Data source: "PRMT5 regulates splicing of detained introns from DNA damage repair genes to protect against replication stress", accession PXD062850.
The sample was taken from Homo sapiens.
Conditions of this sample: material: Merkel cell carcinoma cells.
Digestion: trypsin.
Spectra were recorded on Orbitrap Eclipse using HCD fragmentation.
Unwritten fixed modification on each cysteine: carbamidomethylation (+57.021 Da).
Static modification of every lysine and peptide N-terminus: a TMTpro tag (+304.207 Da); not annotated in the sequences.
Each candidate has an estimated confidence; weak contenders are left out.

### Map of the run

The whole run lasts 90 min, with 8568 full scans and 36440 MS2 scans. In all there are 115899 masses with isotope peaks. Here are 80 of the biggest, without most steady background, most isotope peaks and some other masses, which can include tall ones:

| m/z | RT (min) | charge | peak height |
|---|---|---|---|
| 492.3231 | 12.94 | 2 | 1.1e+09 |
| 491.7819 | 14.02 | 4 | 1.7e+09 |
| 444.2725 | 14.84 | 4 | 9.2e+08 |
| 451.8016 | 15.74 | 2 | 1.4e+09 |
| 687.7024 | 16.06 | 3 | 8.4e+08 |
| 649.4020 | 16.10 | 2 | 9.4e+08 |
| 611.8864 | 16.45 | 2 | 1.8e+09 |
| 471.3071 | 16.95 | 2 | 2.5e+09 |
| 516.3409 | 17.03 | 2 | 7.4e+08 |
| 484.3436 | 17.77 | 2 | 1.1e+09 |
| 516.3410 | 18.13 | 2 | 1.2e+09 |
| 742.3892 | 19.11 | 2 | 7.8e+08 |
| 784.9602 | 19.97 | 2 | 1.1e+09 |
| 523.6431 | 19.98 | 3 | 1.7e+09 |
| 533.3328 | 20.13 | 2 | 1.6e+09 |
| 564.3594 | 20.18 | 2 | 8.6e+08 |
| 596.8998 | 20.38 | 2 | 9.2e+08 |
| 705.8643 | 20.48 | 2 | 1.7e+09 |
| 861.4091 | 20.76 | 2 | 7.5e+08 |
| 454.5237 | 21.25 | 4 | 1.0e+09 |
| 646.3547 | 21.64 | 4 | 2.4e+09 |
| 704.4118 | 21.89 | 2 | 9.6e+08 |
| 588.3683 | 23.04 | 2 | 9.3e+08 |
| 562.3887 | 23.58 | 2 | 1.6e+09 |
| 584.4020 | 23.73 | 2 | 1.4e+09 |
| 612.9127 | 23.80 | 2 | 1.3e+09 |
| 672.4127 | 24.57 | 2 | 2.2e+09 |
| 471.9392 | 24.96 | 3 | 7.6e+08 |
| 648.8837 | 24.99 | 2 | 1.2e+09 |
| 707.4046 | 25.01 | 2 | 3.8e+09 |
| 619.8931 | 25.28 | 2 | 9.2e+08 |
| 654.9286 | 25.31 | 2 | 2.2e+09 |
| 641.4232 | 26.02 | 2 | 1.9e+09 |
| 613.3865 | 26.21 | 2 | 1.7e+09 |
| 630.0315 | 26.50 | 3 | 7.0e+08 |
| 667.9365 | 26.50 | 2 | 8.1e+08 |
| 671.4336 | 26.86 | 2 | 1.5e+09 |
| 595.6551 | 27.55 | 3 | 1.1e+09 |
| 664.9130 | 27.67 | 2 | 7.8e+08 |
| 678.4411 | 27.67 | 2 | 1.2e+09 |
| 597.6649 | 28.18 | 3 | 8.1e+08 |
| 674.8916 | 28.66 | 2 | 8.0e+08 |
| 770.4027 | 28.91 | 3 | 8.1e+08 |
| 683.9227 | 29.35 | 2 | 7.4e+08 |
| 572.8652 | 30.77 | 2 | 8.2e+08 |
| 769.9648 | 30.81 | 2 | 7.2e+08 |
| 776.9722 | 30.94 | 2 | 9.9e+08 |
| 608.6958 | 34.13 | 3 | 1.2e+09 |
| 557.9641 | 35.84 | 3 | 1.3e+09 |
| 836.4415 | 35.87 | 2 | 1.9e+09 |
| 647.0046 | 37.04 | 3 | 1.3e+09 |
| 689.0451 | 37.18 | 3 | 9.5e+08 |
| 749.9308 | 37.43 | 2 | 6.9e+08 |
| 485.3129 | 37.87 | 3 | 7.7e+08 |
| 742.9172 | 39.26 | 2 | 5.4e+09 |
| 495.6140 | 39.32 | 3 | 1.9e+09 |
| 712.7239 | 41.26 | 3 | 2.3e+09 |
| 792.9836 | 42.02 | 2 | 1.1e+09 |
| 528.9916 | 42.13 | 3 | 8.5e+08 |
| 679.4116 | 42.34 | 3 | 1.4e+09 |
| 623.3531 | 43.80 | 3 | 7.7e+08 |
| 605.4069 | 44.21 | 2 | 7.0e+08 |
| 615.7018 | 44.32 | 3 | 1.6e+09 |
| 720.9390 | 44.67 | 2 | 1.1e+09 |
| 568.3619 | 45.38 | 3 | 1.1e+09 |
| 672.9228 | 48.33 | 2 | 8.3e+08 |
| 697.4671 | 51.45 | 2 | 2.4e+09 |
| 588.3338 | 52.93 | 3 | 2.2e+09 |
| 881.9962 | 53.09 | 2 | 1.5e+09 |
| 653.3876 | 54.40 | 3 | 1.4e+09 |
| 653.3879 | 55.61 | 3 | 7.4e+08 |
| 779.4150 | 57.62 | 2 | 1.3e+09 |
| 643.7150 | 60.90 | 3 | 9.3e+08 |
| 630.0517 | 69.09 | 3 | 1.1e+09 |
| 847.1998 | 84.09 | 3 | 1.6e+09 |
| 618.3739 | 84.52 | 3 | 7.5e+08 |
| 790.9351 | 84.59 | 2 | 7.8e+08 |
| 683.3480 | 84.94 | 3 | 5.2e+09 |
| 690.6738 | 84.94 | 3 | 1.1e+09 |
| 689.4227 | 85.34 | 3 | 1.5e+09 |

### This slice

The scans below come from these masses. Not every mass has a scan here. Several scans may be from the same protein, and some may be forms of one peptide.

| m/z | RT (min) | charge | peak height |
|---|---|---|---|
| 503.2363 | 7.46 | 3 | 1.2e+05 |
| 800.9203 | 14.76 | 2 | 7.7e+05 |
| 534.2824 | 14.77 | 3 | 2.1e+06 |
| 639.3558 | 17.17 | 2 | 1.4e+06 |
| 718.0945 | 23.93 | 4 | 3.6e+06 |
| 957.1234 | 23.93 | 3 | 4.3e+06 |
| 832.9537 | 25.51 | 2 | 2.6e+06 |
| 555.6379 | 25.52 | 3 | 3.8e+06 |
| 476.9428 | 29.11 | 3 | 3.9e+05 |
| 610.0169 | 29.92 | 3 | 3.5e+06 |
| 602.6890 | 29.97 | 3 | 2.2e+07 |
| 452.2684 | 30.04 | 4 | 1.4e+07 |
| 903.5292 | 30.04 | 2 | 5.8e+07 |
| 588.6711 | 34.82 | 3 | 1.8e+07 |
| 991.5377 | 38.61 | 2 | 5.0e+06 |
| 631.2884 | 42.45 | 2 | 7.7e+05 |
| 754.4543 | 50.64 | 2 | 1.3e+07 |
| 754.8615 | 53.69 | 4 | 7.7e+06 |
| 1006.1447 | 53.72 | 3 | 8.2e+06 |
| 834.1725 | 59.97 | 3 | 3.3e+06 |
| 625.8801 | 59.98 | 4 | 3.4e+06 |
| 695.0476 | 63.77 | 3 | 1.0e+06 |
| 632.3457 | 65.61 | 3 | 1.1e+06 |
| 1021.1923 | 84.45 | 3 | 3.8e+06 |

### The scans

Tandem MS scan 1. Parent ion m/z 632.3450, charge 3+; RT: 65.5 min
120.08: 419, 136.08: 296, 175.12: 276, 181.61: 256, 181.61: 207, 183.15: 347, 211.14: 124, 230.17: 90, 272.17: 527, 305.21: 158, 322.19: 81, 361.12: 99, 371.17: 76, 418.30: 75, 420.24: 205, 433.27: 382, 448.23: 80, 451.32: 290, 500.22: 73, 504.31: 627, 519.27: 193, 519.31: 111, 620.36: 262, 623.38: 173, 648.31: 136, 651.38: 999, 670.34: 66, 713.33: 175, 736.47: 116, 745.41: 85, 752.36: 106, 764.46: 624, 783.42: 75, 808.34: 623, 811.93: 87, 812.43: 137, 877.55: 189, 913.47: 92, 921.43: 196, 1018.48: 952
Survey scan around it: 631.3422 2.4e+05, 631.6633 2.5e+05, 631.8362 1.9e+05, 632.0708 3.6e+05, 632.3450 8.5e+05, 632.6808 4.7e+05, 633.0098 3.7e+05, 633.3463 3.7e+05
Candidates, best first:
1. QAFLLPICEAAAMR, 99%
From: Ral GTPase-activating protein subunit alpha-1 (RALGAPA1, Q6GYQ0)
Peak assignments:
120.08: 419 (F immonium), 136.08: 296 (?), 175.12: 276 (y1), 181.61: 256 (?), 181.61: 207 (?), 183.15: 347 (internal LP-CO), 211.14: 124 (internal LP), 230.17: 90 (?), 272.17: 527 (?), 305.21: 158 (whole tag), 322.19: 81 (?), 361.12: 99 (internal CEA), 371.17: 76 (internal PIC), 418.30: 75 (?), 420.24: 205 (?), 433.27: 382 (b1), 448.23: 80 (y4), 451.32: 290 (?), 500.22: 73 (internal PICE), 504.31: 627 (b2), 519.27: 193 (y5), 519.31: 111 (?), 620.36: 262 (?), 623.38: 173 (a3), 648.31: 136 (y6), 651.38: 999 (b3), 670.34: 66 (?), 713.33: 175 (?), 736.47: 116 (a4), 745.41: 85 (?), 752.36: 106 (?), 764.46: 624 (b4), 783.42: 75 (?), 808.34: 623 (y7), 811.93: 87 (?), 812.43: 137 (?), 877.55: 189 (b5), 913.47: 92 (?), 921.43: 196 (y8), 1018.48: 952 (y9)

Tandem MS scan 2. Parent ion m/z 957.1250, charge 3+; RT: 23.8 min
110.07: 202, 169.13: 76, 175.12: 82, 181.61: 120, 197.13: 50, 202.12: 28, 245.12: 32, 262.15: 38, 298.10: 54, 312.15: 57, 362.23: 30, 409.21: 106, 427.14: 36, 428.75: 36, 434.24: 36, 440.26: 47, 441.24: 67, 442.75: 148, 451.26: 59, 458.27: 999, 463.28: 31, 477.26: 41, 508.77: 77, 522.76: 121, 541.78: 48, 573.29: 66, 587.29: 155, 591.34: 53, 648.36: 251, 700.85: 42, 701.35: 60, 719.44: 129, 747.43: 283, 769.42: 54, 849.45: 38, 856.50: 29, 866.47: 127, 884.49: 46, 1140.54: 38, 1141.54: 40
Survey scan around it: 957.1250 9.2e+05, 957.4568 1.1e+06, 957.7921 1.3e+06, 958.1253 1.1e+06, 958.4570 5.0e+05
Candidates, best first:
1. GTQGVHCEINVDDCNPPVDPVSR, 99%
From: Neurogenic locus notch homolog protein 1 (NOTCH1, P46531)
Peak assignments:
110.07: 202 (H immonium), 169.13: 76 (internal PV-CO), 175.12: 82 (y1), 181.61: 120 (?), 197.13: 50 (internal PV), 202.12: 28 (?), 245.12: 32 (y2-NH3), 262.15: 38 (y2), 298.10: 54 (internal HC), 312.15: 57 (internal PVD), 362.23: 30 (b1), 409.21: 106 (internal PPVD), 427.14: 36 (internal HCE), 428.75: 36 (?), 434.24: 36 (?), 440.26: 47 (y4-H2O), 441.24: 67 (y4-NH3), 442.75: 148 (b6²⁺), 451.26: 59 (?), 458.27: 999 (y4), 463.28: 31 (b2), 477.26: 41 (?), 508.77: 77 (?), 522.76: 121 (b7²⁺), 541.78: 48 (?), 573.29: 66 (?), 587.29: 155 (b8²⁺), 591.34: 53 (b3), 648.36: 251 (b4), 700.85: 42 (b10²⁺), 701.35: 60 (b10²⁺ M+1), 719.44: 129 (a5), 747.43: 283 (b5), 769.42: 54 (y7), 849.45: 38 (y8-NH3), 856.50: 29 (a6), 866.47: 127 (y8), 884.49: 46 (b6), 1140.54: 38 (y10), 1141.54: 40 (y10 M+1)

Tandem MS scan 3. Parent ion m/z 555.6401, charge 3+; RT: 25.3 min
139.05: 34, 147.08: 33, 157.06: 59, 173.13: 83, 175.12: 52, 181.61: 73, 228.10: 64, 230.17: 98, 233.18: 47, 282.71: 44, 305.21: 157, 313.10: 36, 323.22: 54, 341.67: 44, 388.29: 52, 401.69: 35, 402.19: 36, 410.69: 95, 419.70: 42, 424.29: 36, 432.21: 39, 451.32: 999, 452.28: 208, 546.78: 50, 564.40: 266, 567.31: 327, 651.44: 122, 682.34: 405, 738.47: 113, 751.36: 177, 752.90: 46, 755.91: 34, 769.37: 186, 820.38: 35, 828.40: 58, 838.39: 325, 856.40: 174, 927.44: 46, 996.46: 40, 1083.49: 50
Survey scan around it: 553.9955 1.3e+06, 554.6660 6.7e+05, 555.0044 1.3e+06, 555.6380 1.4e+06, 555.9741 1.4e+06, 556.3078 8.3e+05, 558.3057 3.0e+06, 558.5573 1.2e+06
Candidates, best first:
1. FDDSSASSLK, 99%
From: Core histone macro-H2A.2 (MACROH2A2, Q9P0M6)
Peak assignments:
139.05: 34 (?), 147.08: 33 (?), 157.06: 59 (?), 173.13: 83 (?), 175.12: 52 (?), 181.61: 73 (?), 228.10: 64 (?), 230.17: 98 (?), 233.18: 47 (?), 282.71: 44 (y2²⁺), 305.21: 157 (whole tag), 313.10: 36 (?), 323.22: 54 (?), 341.67: 44 (?), 388.29: 52 (?), 401.69: 35 (?), 402.19: 36 (?), 410.69: 95 (?), 419.70: 42 (?), 424.29: 36 (a1), 432.21: 39 (?), 451.32: 999 (y1), 452.28: 208 (b1), 546.78: 50 (?), 564.40: 266 (y2), 567.31: 327 (b2), 651.44: 122 (y3), 682.34: 405 (b3), 738.47: 113 (y4), 751.36: 177 (b4-H2O), 752.90: 46 (?), 755.91: 34 (?), 769.37: 186 (b4), 820.38: 35 (?), 828.40: 58 (a5), 838.39: 325 (b5-H2O), 856.40: 174 (b5), 927.44: 46 (b6), 996.46: 40 (b7-H2O), 1083.49: 50 (b8-H2O)

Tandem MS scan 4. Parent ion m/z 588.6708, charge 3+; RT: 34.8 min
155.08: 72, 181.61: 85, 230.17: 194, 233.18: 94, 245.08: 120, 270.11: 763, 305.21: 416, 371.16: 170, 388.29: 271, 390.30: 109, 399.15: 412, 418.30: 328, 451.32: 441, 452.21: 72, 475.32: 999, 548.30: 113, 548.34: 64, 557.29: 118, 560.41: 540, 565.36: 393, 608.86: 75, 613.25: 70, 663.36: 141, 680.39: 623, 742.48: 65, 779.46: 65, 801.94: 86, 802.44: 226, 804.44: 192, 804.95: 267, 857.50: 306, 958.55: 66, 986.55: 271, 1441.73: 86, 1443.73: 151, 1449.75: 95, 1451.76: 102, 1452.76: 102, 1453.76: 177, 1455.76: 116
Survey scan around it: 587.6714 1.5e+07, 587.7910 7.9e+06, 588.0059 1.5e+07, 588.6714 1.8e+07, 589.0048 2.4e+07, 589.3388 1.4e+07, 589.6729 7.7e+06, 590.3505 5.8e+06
Candidates, best first: unidentified

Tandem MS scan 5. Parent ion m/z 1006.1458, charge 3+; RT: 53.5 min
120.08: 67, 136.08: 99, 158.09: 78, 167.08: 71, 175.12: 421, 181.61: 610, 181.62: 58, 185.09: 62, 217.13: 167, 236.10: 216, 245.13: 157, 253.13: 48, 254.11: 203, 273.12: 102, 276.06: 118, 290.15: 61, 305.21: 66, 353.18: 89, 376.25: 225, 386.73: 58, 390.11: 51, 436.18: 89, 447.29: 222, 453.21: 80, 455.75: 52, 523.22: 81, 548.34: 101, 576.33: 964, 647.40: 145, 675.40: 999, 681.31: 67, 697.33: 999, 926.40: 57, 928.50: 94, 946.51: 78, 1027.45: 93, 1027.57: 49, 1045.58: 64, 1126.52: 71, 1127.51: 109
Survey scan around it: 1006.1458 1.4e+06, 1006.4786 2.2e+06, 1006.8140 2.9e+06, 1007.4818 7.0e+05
Candidates, best first:
1. AAEVPSSVIEDCDNVVTGGDPFYDR, 99%
From: Kinesin-like protein KIF1A (KIF1A, Q12756)
Peak assignments:
120.08: 67 (F immonium), 136.08: 99 (Y immonium), 158.09: 78 (y1-NH3), 167.08: 71 (internal PS-H2O), 175.12: 421 (y1), 181.61: 610 (?), 181.62: 58 (?), 185.09: 62 (internal PS), 217.13: 167 (internal PF-CO), 236.10: 216 (?), 245.13: 157 (internal PF), 253.13: 48 (?), 254.11: 203 (?), 273.12: 102 (y2-NH3), 276.06: 118 (internal DC), 290.15: 61 (y2), 305.21: 66 (whole tag), 353.18: 89 (?), 376.25: 225 (b1), 386.73: 58 (?), 390.11: 51 (internal CDN), 436.18: 89 (y3-NH3), 447.29: 222 (b2), 453.21: 80 (y3), 455.75: 52 (?), 523.22: 81 (internal DPFY), 548.34: 101 (a3), 576.33: 964 (b3), 647.40: 145 (a4), 675.40: 999 (b4), 681.31: 67 (?), 697.33: 999 (y5), 926.40: 57 (y8), 928.50: 94 (b7-H2O), 946.51: 78 (b7), 1027.45: 93 (y9), 1027.57: 49 (b8-H2O), 1045.58: 64 (b8), 1126.52: 71 (y10), 1127.51: 109 (?)

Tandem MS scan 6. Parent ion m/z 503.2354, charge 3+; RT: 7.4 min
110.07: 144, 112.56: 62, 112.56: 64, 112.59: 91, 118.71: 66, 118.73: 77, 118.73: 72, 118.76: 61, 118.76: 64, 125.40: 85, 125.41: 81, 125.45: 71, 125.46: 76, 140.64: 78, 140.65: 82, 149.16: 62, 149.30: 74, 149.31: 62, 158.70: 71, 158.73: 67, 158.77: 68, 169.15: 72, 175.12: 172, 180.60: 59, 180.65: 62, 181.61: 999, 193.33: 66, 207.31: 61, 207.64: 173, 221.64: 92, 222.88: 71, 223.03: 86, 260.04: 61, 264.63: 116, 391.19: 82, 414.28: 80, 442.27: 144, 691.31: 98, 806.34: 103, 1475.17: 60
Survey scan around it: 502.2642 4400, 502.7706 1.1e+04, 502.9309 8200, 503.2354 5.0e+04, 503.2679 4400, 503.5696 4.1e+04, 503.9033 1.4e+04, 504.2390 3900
Candidates, best first:
1. HMEDYHTDR, 99%
From: Isoform 5 of Rho guanine nucleotide exchange factor 7 (ARHGEF7, Q14155-5) (or a close relative)
Peak assignments:
110.07: 144 (H immonium), 112.56: 62 (?), 112.56: 64 (?), 112.59: 91 (?), 118.71: 66 (?), 118.73: 77 (?), 118.73: 72 (?), 118.76: 61 (?), 118.76: 64 (?), 125.40: 85 (?), 125.41: 81 (?), 125.45: 71 (?), 125.46: 76 (?), 140.64: 78 (?), 140.65: 82 (?), 149.16: 62 (?), 149.30: 74 (?), 149.31: 62 (?), 158.70: 71 (?), 158.73: 67 (?), 158.77: 68 (?), 169.15: 72 (?), 175.12: 172 (y1), 180.60: 59 (?), 180.65: 62 (?), 181.61: 999 (?), 193.33: 66 (?), 207.31: 61 (?), 207.64: 173 (?), 221.64: 92 (b1²⁺), 222.88: 71 (?), 223.03: 86 (?), 260.04: 61 (?), 264.63: 116 (y4²⁺), 391.19: 82 (y3), 414.28: 80 (a1), 442.27: 144 (b1), 691.31: 98 (y5), 806.34: 103 (y6), 1475.17: 60 (?)

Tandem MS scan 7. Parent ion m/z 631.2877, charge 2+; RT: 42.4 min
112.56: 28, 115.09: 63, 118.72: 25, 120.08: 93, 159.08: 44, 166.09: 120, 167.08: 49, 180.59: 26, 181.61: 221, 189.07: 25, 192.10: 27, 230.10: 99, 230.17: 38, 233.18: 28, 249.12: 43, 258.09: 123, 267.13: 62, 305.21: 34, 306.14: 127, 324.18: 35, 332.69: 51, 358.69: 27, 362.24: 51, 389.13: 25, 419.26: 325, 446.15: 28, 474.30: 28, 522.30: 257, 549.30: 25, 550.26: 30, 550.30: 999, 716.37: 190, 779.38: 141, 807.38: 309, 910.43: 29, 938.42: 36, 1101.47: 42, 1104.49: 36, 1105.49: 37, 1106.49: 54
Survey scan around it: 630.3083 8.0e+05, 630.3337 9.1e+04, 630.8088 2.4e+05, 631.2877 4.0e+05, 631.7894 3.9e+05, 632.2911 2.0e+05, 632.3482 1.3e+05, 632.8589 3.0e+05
Candidates, best first:
1. GGMPCMGTF, 99%
From: Kinesin-like protein KIF1A (KIF1A, Q12756)
Peak assignments:
112.56: 28 (?), 115.09: 63 (?), 118.72: 25 (?), 120.08: 93 (F immonium), 159.08: 44 (internal GT), 166.09: 120 (y1), 167.08: 49 (?), 180.59: 26 (?), 181.61: 221 (?), 189.07: 25 (internal GM), 192.10: 27 (?), 230.10: 99 (internal PC-CO), 230.17: 38 (?), 233.18: 28 (?), 249.12: 43 (y2-H2O), 258.09: 123 (internal PC), 267.13: 62 (y2), 305.21: 34 (whole tag), 306.14: 127 (y3-H2O), 324.18: 35 (?), 332.69: 51 (?), 358.69: 27 (?), 362.24: 51 (b1), 389.13: 25 (internal MPC), 419.26: 325 (b2), 446.15: 28 (internal GMPC), 474.30: 28 (?), 522.30: 257 (a3), 549.30: 25 (?), 550.26: 30 (?), 550.30: 999 (b3), 716.37: 190 (?), 779.38: 141 (a5), 807.38: 309 (b5), 910.43: 29 (a6), 938.42: 36 (b6), 1101.47: 42 (?), 1104.49: 36 (?), 1105.49: 37 (?), 1106.49: 54 (?)

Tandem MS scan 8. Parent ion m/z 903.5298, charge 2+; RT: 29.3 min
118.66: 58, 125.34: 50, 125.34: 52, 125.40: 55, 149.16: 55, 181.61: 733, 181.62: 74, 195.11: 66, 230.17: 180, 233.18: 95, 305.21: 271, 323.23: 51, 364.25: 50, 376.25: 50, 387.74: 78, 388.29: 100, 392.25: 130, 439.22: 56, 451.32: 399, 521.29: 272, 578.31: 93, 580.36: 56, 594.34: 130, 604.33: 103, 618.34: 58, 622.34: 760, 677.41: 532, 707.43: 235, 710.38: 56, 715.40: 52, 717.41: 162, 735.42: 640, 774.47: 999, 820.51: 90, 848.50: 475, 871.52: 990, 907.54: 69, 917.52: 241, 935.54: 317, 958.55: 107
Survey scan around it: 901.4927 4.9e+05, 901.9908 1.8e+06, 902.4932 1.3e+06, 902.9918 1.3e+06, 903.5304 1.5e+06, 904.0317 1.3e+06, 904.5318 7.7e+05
Candidates, best first:
1. SETILSPPPEK, 99%
From: Core histone macro-H2A.2 (MACROH2A2, Q9P0M6)
Peak assignments:
118.66: 58 (?), 125.34: 50 (?), 125.34: 52 (?), 125.40: 55 (?), 149.16: 55 (?), 181.61: 733 (?), 181.62: 74 (?), 195.11: 66 (internal PP), 230.17: 180 (?), 233.18: 95 (?), 305.21: 271 (whole tag), 323.23: 51 (?), 364.25: 50 (a1), 376.25: 50 (?), 387.74: 78 (?), 388.29: 100 (?), 392.25: 130 (b1), 439.22: 56 (?), 451.32: 399 (y1), 521.29: 272 (b2), 578.31: 93 (?), 580.36: 56 (y2), 594.34: 130 (a3), 604.33: 103 (b3-H2O), 618.34: 58 (?), 622.34: 760 (b3), 677.41: 532 (y3), 707.43: 235 (a4), 710.38: 56 (?), 715.40: 52 (?), 717.41: 162 (b4-H2O), 735.42: 640 (b4), 774.47: 999 (y4), 820.51: 90 (a5), 848.50: 475 (b5), 871.52: 990 (y5), 907.54: 69 (a6), 917.52: 241 (b6-H2O), 935.54: 317 (b6), 958.55: 107 (y6)

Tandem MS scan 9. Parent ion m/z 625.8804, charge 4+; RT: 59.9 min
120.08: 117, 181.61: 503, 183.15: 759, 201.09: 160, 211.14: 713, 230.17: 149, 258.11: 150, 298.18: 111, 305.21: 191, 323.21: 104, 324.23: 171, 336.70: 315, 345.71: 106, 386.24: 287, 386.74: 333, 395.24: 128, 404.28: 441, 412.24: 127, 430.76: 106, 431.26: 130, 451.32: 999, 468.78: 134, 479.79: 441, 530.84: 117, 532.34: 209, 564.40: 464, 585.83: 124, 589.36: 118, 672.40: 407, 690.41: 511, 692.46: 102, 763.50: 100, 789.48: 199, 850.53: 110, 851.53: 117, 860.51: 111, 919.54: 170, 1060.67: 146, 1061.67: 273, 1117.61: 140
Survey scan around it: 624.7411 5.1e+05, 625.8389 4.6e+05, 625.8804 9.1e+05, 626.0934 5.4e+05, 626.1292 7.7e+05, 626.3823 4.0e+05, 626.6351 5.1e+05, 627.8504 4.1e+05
Candidates, best first:
1. VQGTVAEGAPIIPISAQLK, 99%
From: Eukaryotic translation initiation factor 2 subunit 3B (EIF2S3B, Q2VIR3) (or a close relative)
Peak assignments:
120.08: 117 (?), 181.61: 503 (?), 183.15: 759 (internal PI-CO), 201.09: 160 (internal AE), 211.14: 713 (internal PI), 230.17: 149 (?), 258.11: 150 (internal AEG), 298.18: 111 (internal PIS), 305.21: 191 (whole tag), 323.21: 104 (?), 324.23: 171 (internal PII), 336.70: 315 (?), 345.71: 106 (?), 386.24: 287 (?), 386.74: 333 (?), 395.24: 128 (?), 404.28: 441 (b1), 412.24: 127 (?), 430.76: 106 (?), 431.26: 130 (?), 451.32: 999 (y1), 468.78: 134 (?), 479.79: 441 (?), 530.84: 117 (y7²⁺), 532.34: 209 (b2), 564.40: 464 (y2), 585.83: 124 (?), 589.36: 118 (b3), 672.40: 407 (b4-H2O), 690.41: 511 (b4), 692.46: 102 (y3), 763.50: 100 (y4), 789.48: 199 (b5), 850.53: 110 (y5), 851.53: 117 (y5 M+1), 860.51: 111 (b6), 919.54: 170 (?), 1060.67: 146 (y7), 1061.67: 273 (?), 1117.61: 140 (b9)

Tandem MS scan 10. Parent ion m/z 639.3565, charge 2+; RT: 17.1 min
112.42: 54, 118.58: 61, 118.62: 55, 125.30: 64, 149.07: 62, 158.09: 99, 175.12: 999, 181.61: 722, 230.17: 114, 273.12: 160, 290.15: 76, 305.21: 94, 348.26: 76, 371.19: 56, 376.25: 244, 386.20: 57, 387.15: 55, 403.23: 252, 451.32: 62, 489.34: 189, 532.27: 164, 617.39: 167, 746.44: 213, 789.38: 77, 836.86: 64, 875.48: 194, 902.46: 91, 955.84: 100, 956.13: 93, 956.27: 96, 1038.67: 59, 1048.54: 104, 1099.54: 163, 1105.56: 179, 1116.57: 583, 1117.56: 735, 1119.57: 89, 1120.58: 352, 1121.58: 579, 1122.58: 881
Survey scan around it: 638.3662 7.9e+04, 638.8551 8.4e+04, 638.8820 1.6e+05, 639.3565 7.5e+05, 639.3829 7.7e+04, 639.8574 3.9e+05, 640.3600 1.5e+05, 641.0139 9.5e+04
Candidates, best first:
1. ALQEEIDR, 99%
From: Lysine-rich nucleolar protein 1 (KNOP1, Q1ED39)
Peak assignments:
112.42: 54 (?), 118.58: 61 (?), 118.62: 55 (?), 125.30: 64 (?), 149.07: 62 (?), 158.09: 99 (y1-NH3), 175.12: 999 (y1), 181.61: 722 (?), 230.17: 114 (?), 273.12: 160 (y2-NH3), 290.15: 76 (y2), 305.21: 94 (whole tag), 348.26: 76 (a1), 371.19: 56 (internal LQE), 376.25: 244 (b1), 386.20: 57 (y3-NH3), 387.15: 55 (internal QEE), 403.23: 252 (y3), 451.32: 62 (?), 489.34: 189 (b2), 532.27: 164 (y4), 617.39: 167 (b3), 746.44: 213 (b4), 789.38: 77 (y6), 836.86: 64 (?), 875.48: 194 (b5), 902.46: 91 (y7), 955.84: 100 (?), 956.13: 93 (?), 956.27: 96 (?), 1038.67: 59 (?), 1048.54: 104 (?), 1099.54: 163 (?), 1105.56: 179 (?), 1116.57: 583 (?), 1117.56: 735 (?), 1119.57: 89 (?), 1120.58: 352 (?), 1121.58: 579 (?), 1122.58: 881 (?)

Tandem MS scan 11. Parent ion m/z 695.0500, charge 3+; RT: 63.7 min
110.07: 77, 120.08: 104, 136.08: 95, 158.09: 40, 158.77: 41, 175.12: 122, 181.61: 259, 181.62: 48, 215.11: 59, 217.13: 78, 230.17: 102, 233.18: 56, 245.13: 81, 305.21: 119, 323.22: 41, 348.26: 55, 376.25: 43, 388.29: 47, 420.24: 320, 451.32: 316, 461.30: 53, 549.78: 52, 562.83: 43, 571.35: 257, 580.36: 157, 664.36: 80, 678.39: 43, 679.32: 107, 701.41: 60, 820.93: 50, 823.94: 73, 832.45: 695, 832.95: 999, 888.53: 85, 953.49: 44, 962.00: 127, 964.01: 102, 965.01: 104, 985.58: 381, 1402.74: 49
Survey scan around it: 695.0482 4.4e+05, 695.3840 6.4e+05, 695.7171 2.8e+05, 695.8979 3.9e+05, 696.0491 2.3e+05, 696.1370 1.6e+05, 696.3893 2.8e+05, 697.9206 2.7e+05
Candidates, best first:
1. DPFYDRPPLFSLVGR, 99%
From: a variant or close relative of Kinesin-like protein KIF1A (KIF1A, Q12756)
Peak assignments:
110.07: 77 (?), 120.08: 104 (F immonium), 136.08: 95 (Y immonium), 158.09: 40 (y1-NH3), 158.77: 41 (?), 175.12: 122 (y1), 181.61: 259 (?), 181.62: 48 (?), 215.11: 59 (y2-NH3), 217.13: 78 (internal PF-CO), 230.17: 102 (?), 233.18: 56 (?), 245.13: 81 (internal PF), 305.21: 119 (whole tag), 323.22: 41 (?), 348.26: 55 (?), 376.25: 43 (?), 388.29: 47 (?), 420.24: 320 (b1), 451.32: 316 (?), 461.30: 53 (?), 549.78: 52 (b6²⁺), 562.83: 43 (y10-NH3²⁺), 571.35: 257 (y10²⁺), 580.36: 157 (?), 664.36: 80 (b3), 678.39: 43 (y6), 679.32: 107 (internal PFYDR), 701.41: 60 (?), 820.93: 50 (?), 823.94: 73 (y14-NH3²⁺), 832.45: 695 (y14²⁺), 832.95: 999 (y14²⁺ M+1), 888.53: 85 (y8), 953.49: 44 (?), 962.00: 127 (?), 964.01: 102 (?), 965.01: 104 (?), 985.58: 381 (y9), 1402.74: 49 (y12-NH3)

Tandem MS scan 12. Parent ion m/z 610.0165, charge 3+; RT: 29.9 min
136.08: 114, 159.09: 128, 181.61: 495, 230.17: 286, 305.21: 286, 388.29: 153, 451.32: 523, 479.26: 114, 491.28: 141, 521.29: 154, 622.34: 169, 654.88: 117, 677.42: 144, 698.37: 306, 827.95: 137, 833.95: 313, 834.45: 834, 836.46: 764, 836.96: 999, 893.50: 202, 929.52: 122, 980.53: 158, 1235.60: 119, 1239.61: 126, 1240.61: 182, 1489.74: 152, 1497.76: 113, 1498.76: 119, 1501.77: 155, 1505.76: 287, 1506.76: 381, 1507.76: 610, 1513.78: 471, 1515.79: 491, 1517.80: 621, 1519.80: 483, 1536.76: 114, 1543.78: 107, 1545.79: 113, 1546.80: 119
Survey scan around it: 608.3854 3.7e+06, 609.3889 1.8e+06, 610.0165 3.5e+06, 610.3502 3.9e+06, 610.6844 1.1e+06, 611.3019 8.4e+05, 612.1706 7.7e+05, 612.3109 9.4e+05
Candidates, best first:
1. SETILSPPPEK + a sodium ion in place of a proton (+21.982 Da) (site open), 40%
From: Core histone macro-H2A.2 (MACROH2A2, Q9P0M6), if the peptide is right
Peak assignments:
136.08: 114 (?), 159.09: 128 (?), 181.61: 495 (?), 230.17: 286 (?), 305.21: 286 (whole tag), 388.29: 153 (?), 451.32: 523 (y1), 479.26: 114 (?), 491.28: 141 (?), 521.29: 154 (b2), 622.34: 169 (b3), 654.88: 117 (?), 677.42: 144 (?), 698.37: 306 (?), 827.95: 137 (?), 833.95: 313 (?), 834.45: 834 (?), 836.46: 764 (?), 836.96: 999 (?), 893.50: 202 (y5), 929.52: 122 (?), 980.53: 158 (y6), 1235.60: 119 (?), 1239.61: 126 (?), 1240.61: 182 (?), 1489.74: 152 (?), 1497.76: 113 (?), 1498.76: 119 (?), 1501.77: 155 (?), 1505.76: 287 (?), 1506.76: 381 (?), 1507.76: 610 (?), 1513.78: 471 (?), 1515.79: 491 (?), 1517.80: 621 (?), 1519.80: 483 (?), 1536.76: 114 (?), 1543.78: 107 (?), 1545.79: 113 (?), 1546.80: 119 (?)

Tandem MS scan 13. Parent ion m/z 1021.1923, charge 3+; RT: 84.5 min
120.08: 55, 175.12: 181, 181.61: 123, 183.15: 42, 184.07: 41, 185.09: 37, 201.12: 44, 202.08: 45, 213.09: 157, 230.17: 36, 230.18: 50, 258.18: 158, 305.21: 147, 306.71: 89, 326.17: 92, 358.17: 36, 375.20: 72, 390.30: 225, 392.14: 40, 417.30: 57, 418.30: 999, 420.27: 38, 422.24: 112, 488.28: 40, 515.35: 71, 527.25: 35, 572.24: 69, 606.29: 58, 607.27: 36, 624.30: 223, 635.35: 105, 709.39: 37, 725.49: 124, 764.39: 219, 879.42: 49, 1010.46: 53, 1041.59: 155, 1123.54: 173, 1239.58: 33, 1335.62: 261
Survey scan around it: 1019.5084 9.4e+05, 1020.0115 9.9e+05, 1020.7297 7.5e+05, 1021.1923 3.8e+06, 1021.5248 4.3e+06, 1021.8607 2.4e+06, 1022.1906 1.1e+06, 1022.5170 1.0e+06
Candidates, best first:
1. LPPLNSDIGGSSANVPDLMDEFIAER, 99%
From: Ral GTPase-activating protein subunit alpha-1 (RALGAPA1, Q6GYQ0)
Peak assignments:
120.08: 55 (F immonium), 175.12: 181 (y1), 181.61: 123 (?), 183.15: 42 (?), 184.07: 41 (internal NS-H2O), 185.09: 37 (internal PD-CO), 201.12: 44 (?), 202.08: 45 (internal NS), 213.09: 157 (internal PD), 230.17: 36 (?), 230.18: 50 (?), 258.18: 158 (?), 305.21: 147 (whole tag), 306.71: 89 (?), 326.17: 92 (internal PDL), 358.17: 36 (y3-NH3), 375.20: 72 (y3), 390.30: 225 (a1), 392.14: 40 (internal DEF), 417.30: 57 (?), 418.30: 999 (b1), 420.27: 38 (?), 422.24: 112 (internal PPLN), 488.28: 40 (y4), 515.35: 71 (b2), 527.25: 35 (internal PLNSD), 572.24: 69 (internal PDLMD), 606.29: 58 (?), 607.27: 36 (?), 624.30: 223 (internal PPLNSD), 635.35: 105 (y5), 709.39: 37 (?), 725.49: 124 (b4), 764.39: 219 (y6), 879.42: 49 (y7), 1010.46: 53 (y8), 1041.59: 155 (b7), 1123.54: 173 (y9), 1239.58: 33 (?), 1335.62: 261 (y11)

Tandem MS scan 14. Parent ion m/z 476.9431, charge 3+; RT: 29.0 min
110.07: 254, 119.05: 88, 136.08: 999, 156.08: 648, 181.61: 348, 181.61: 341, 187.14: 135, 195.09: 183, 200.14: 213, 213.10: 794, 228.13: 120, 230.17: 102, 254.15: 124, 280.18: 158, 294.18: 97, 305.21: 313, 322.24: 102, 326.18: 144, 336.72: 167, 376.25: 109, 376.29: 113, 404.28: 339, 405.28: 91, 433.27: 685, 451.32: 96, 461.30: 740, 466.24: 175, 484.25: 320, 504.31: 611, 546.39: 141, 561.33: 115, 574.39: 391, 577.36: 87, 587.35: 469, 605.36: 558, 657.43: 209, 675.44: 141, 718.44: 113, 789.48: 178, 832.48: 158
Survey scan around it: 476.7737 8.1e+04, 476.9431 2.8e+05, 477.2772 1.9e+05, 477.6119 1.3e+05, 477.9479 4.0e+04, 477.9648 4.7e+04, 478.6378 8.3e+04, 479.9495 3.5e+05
Candidates, best first:
1. QATINIGTIGH, 99%
From: Eukaryotic translation initiation factor 2 subunit 3B (EIF2S3B, Q2VIR3) (or a close relative)
Peak assignments:
110.07: 254 (H immonium), 119.05: 88 (?), 136.08: 999 (?), 156.08: 648 (y1), 181.61: 348 (?), 181.61: 341 (?), 187.14: 135 (?), 195.09: 183 (y2-H2O), 200.14: 213 (internal IN-CO), 213.10: 794 (y2), 228.13: 120 (internal IN), 230.17: 102 (?), 254.15: 124 (?), 280.18: 158 (?), 294.18: 97 (?), 305.21: 313 (whole tag), 322.24: 102 (?), 326.18: 144 (y3), 336.72: 167 (?), 376.25: 109 (?), 376.29: 113 (?), 404.28: 339 (?), 405.28: 91 (a1), 433.27: 685 (b1), 451.32: 96 (?), 461.30: 740 (?), 466.24: 175 (y5-H2O), 484.25: 320 (y5), 504.31: 611 (b2), 546.39: 141 (?), 561.33: 115 (?), 574.39: 391 (?), 577.36: 87 (a3), 587.35: 469 (b3-H2O), 605.36: 558 (b3), 657.43: 209 (?), 675.44: 141 (?), 718.44: 113 (b4), 789.48: 178 (?), 832.48: 158 (b5)

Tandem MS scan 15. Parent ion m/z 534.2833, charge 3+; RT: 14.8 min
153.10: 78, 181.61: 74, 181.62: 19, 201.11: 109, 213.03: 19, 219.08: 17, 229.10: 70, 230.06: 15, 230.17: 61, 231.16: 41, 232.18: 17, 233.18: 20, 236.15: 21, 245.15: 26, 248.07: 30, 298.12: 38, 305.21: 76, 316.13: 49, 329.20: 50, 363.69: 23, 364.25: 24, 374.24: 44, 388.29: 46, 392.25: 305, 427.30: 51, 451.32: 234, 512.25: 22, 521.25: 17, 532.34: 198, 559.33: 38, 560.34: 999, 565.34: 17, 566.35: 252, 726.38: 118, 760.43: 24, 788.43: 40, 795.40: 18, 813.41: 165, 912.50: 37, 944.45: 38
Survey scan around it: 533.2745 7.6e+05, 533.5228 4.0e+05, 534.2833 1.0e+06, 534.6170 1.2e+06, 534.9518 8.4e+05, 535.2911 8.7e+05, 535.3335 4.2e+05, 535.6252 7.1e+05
Candidates, best first:
1. SPAPMSCDK, 99%
From: Bcl-2-like protein 11 (BCL2L11, O43521)
Peak assignments:
153.10: 78 (?), 181.61: 74 (?), 181.62: 19 (?), 201.11: 109 (internal PM-CO), 213.03: 19 (?), 219.08: 17 (internal MS), 229.10: 70 (internal PM), 230.06: 15 (internal SC-H2O), 230.17: 61 (?), 231.16: 41 (?), 232.18: 17 (?), 233.18: 20 (?), 236.15: 21 (?), 245.15: 26 (?), 248.07: 30 (internal SC), 298.12: 38 (internal PMS-H2O), 305.21: 76 (whole tag), 316.13: 49 (internal PMS), 329.20: 50 (?), 363.69: 23 (y3²⁺), 364.25: 24 (a1), 374.24: 44 (?), 388.29: 46 (?), 392.25: 305 (b1), 427.30: 51 (?), 451.32: 234 (y1), 512.25: 22 (y6-H2O²⁺), 521.25: 17 (y6²⁺), 532.34: 198 (a3), 559.33: 38 (?), 560.34: 999 (b3), 565.34: 17 (?), 566.35: 252 (y2), 726.38: 118 (y3), 760.43: 24 (a5), 788.43: 40 (b5), 795.40: 18 (y4-H2O), 813.41: 165 (y4), 912.50: 37 (?), 944.45: 38 (y5)

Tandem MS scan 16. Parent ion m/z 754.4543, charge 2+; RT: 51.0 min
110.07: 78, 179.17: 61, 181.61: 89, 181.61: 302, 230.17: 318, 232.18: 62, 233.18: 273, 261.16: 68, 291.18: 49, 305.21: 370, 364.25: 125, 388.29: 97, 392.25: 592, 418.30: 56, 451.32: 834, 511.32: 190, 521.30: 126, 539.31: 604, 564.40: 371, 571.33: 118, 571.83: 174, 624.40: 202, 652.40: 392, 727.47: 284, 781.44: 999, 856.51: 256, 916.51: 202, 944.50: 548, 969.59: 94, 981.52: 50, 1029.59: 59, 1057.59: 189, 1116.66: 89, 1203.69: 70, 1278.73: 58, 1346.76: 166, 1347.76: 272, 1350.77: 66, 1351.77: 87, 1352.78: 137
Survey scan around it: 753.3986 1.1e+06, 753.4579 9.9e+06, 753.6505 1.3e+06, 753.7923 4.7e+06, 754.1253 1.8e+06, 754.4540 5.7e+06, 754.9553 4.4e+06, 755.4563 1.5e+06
Candidates, best first:
1. SFIEYIK, 99%
From: Kinesin-like protein KIF1A (KIF1A, Q12756)
Peak assignments:
110.07: 78 (?), 179.17: 61 (?), 181.61: 89 (?), 181.61: 302 (?), 230.17: 318 (?), 232.18: 62 (?), 233.18: 273 (?), 261.16: 68 (internal FI), 291.18: 49 (?), 305.21: 370 (whole tag), 364.25: 125 (a1), 388.29: 97 (?), 392.25: 592 (b1), 418.30: 56 (?), 451.32: 834 (y1), 511.32: 190 (a2), 521.30: 126 (b2-H2O), 539.31: 604 (b2), 564.40: 371 (y2), 571.33: 118 (?), 571.83: 174 (?), 624.40: 202 (a3), 652.40: 392 (b3), 727.47: 284 (y3), 781.44: 999 (b4), 856.51: 256 (y4), 916.51: 202 (a5), 944.50: 548 (b5), 969.59: 94 (y5), 981.52: 50 (?), 1029.59: 59 (a6), 1057.59: 189 (b6), 1116.66: 89 (y6), 1203.69: 70 (?), 1278.73: 58 (?), 1346.76: 166 (?), 1347.76: 272 (?), 1350.77: 66 (?), 1351.77: 87 (?), 1352.78: 137 (?)

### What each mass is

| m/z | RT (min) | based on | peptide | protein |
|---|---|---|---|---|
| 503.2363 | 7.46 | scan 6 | HMEDYHTDR | ARHGEF7 (or a close relative) |
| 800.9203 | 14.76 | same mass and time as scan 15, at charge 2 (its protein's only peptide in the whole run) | SPAPMSCDK | BCL2L11 (rests on one peptide) |
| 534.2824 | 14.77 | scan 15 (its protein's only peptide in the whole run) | SPAPMSCDK | BCL2L11 (rests on one peptide) |
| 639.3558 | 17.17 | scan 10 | ALQEEIDR | KNOP1 |
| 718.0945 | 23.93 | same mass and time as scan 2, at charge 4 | GTQGVHCEINVDDCNPPVDPVSR | NOTCH1 |
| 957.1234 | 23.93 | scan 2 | GTQGVHCEINVDDCNPPVDPVSR | NOTCH1 |
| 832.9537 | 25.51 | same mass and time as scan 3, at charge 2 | FDDSSASSLK | MACROH2A2 |
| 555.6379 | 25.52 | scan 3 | FDDSSASSLK | MACROH2A2 |
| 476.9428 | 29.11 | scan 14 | QATINIGTIGH | EIF2S3B (or a close relative) |
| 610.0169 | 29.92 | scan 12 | SETILSPPPEK plus a sodium ion in place of a proton (+21.982 Da), site not determined (only a guess) | MACROH2A2, if the peptide is right |
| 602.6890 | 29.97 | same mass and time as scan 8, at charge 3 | SETILSPPPEK | MACROH2A2 |
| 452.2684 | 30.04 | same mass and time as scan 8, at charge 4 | SETILSPPPEK | MACROH2A2 |
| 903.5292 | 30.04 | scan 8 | SETILSPPPEK | MACROH2A2 |
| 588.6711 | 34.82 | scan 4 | not assigned | - |
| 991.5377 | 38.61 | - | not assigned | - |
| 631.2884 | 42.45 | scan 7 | GGMPCMGTF | KIF1A |
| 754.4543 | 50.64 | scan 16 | SFIEYIK | KIF1A |
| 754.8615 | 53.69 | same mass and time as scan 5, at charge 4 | AAEVPSSVIEDCDNVVTGGDPFYDR | KIF1A |
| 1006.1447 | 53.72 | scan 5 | AAEVPSSVIEDCDNVVTGGDPFYDR | KIF1A |
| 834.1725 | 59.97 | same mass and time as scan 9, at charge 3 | VQGTVAEGAPIIPISAQLK | EIF2S3B (or a close relative) |
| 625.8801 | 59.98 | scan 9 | VQGTVAEGAPIIPISAQLK | EIF2S3B (or a close relative) |
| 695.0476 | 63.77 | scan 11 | DPFYDRPPLFSLVGR | a variant or close relative of KIF1A |
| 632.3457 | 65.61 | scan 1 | QAFLLPICEAAAMR | RALGAPA1 |
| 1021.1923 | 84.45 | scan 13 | LPPLNSDIGGSSANVPDLMDEFIAER | RALGAPA1 |

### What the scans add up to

- Scans 1 and 13: 2 peptides of Ral GTPase-activating protein subunit alpha-1 (RALGAPA1, Q6GYQ0). These scans cover residues 417-430 and 821-846 of its 2036 residues.
- Scans 3 and 8: 2 peptides of Core histone macro-H2A.2 (MACROH2A2, Q9P0M6). These scans cover residues 124-134 and 338-347 of its 372 residues. Scan 12 may belong here too.
- Scans 5, 7, 11 and 16: 4 peptides of Kinesin-like protein KIF1A (KIF1A, Q12756) or of its close relatives.
- Scans 9 and 14: 2 peptides of Eukaryotic translation initiation factor 2 subunit 3B (EIF2S3B, Q2VIR3). These scans cover residues 39-49 and 211-229 of its 472 residues. Each could also come from a close relative.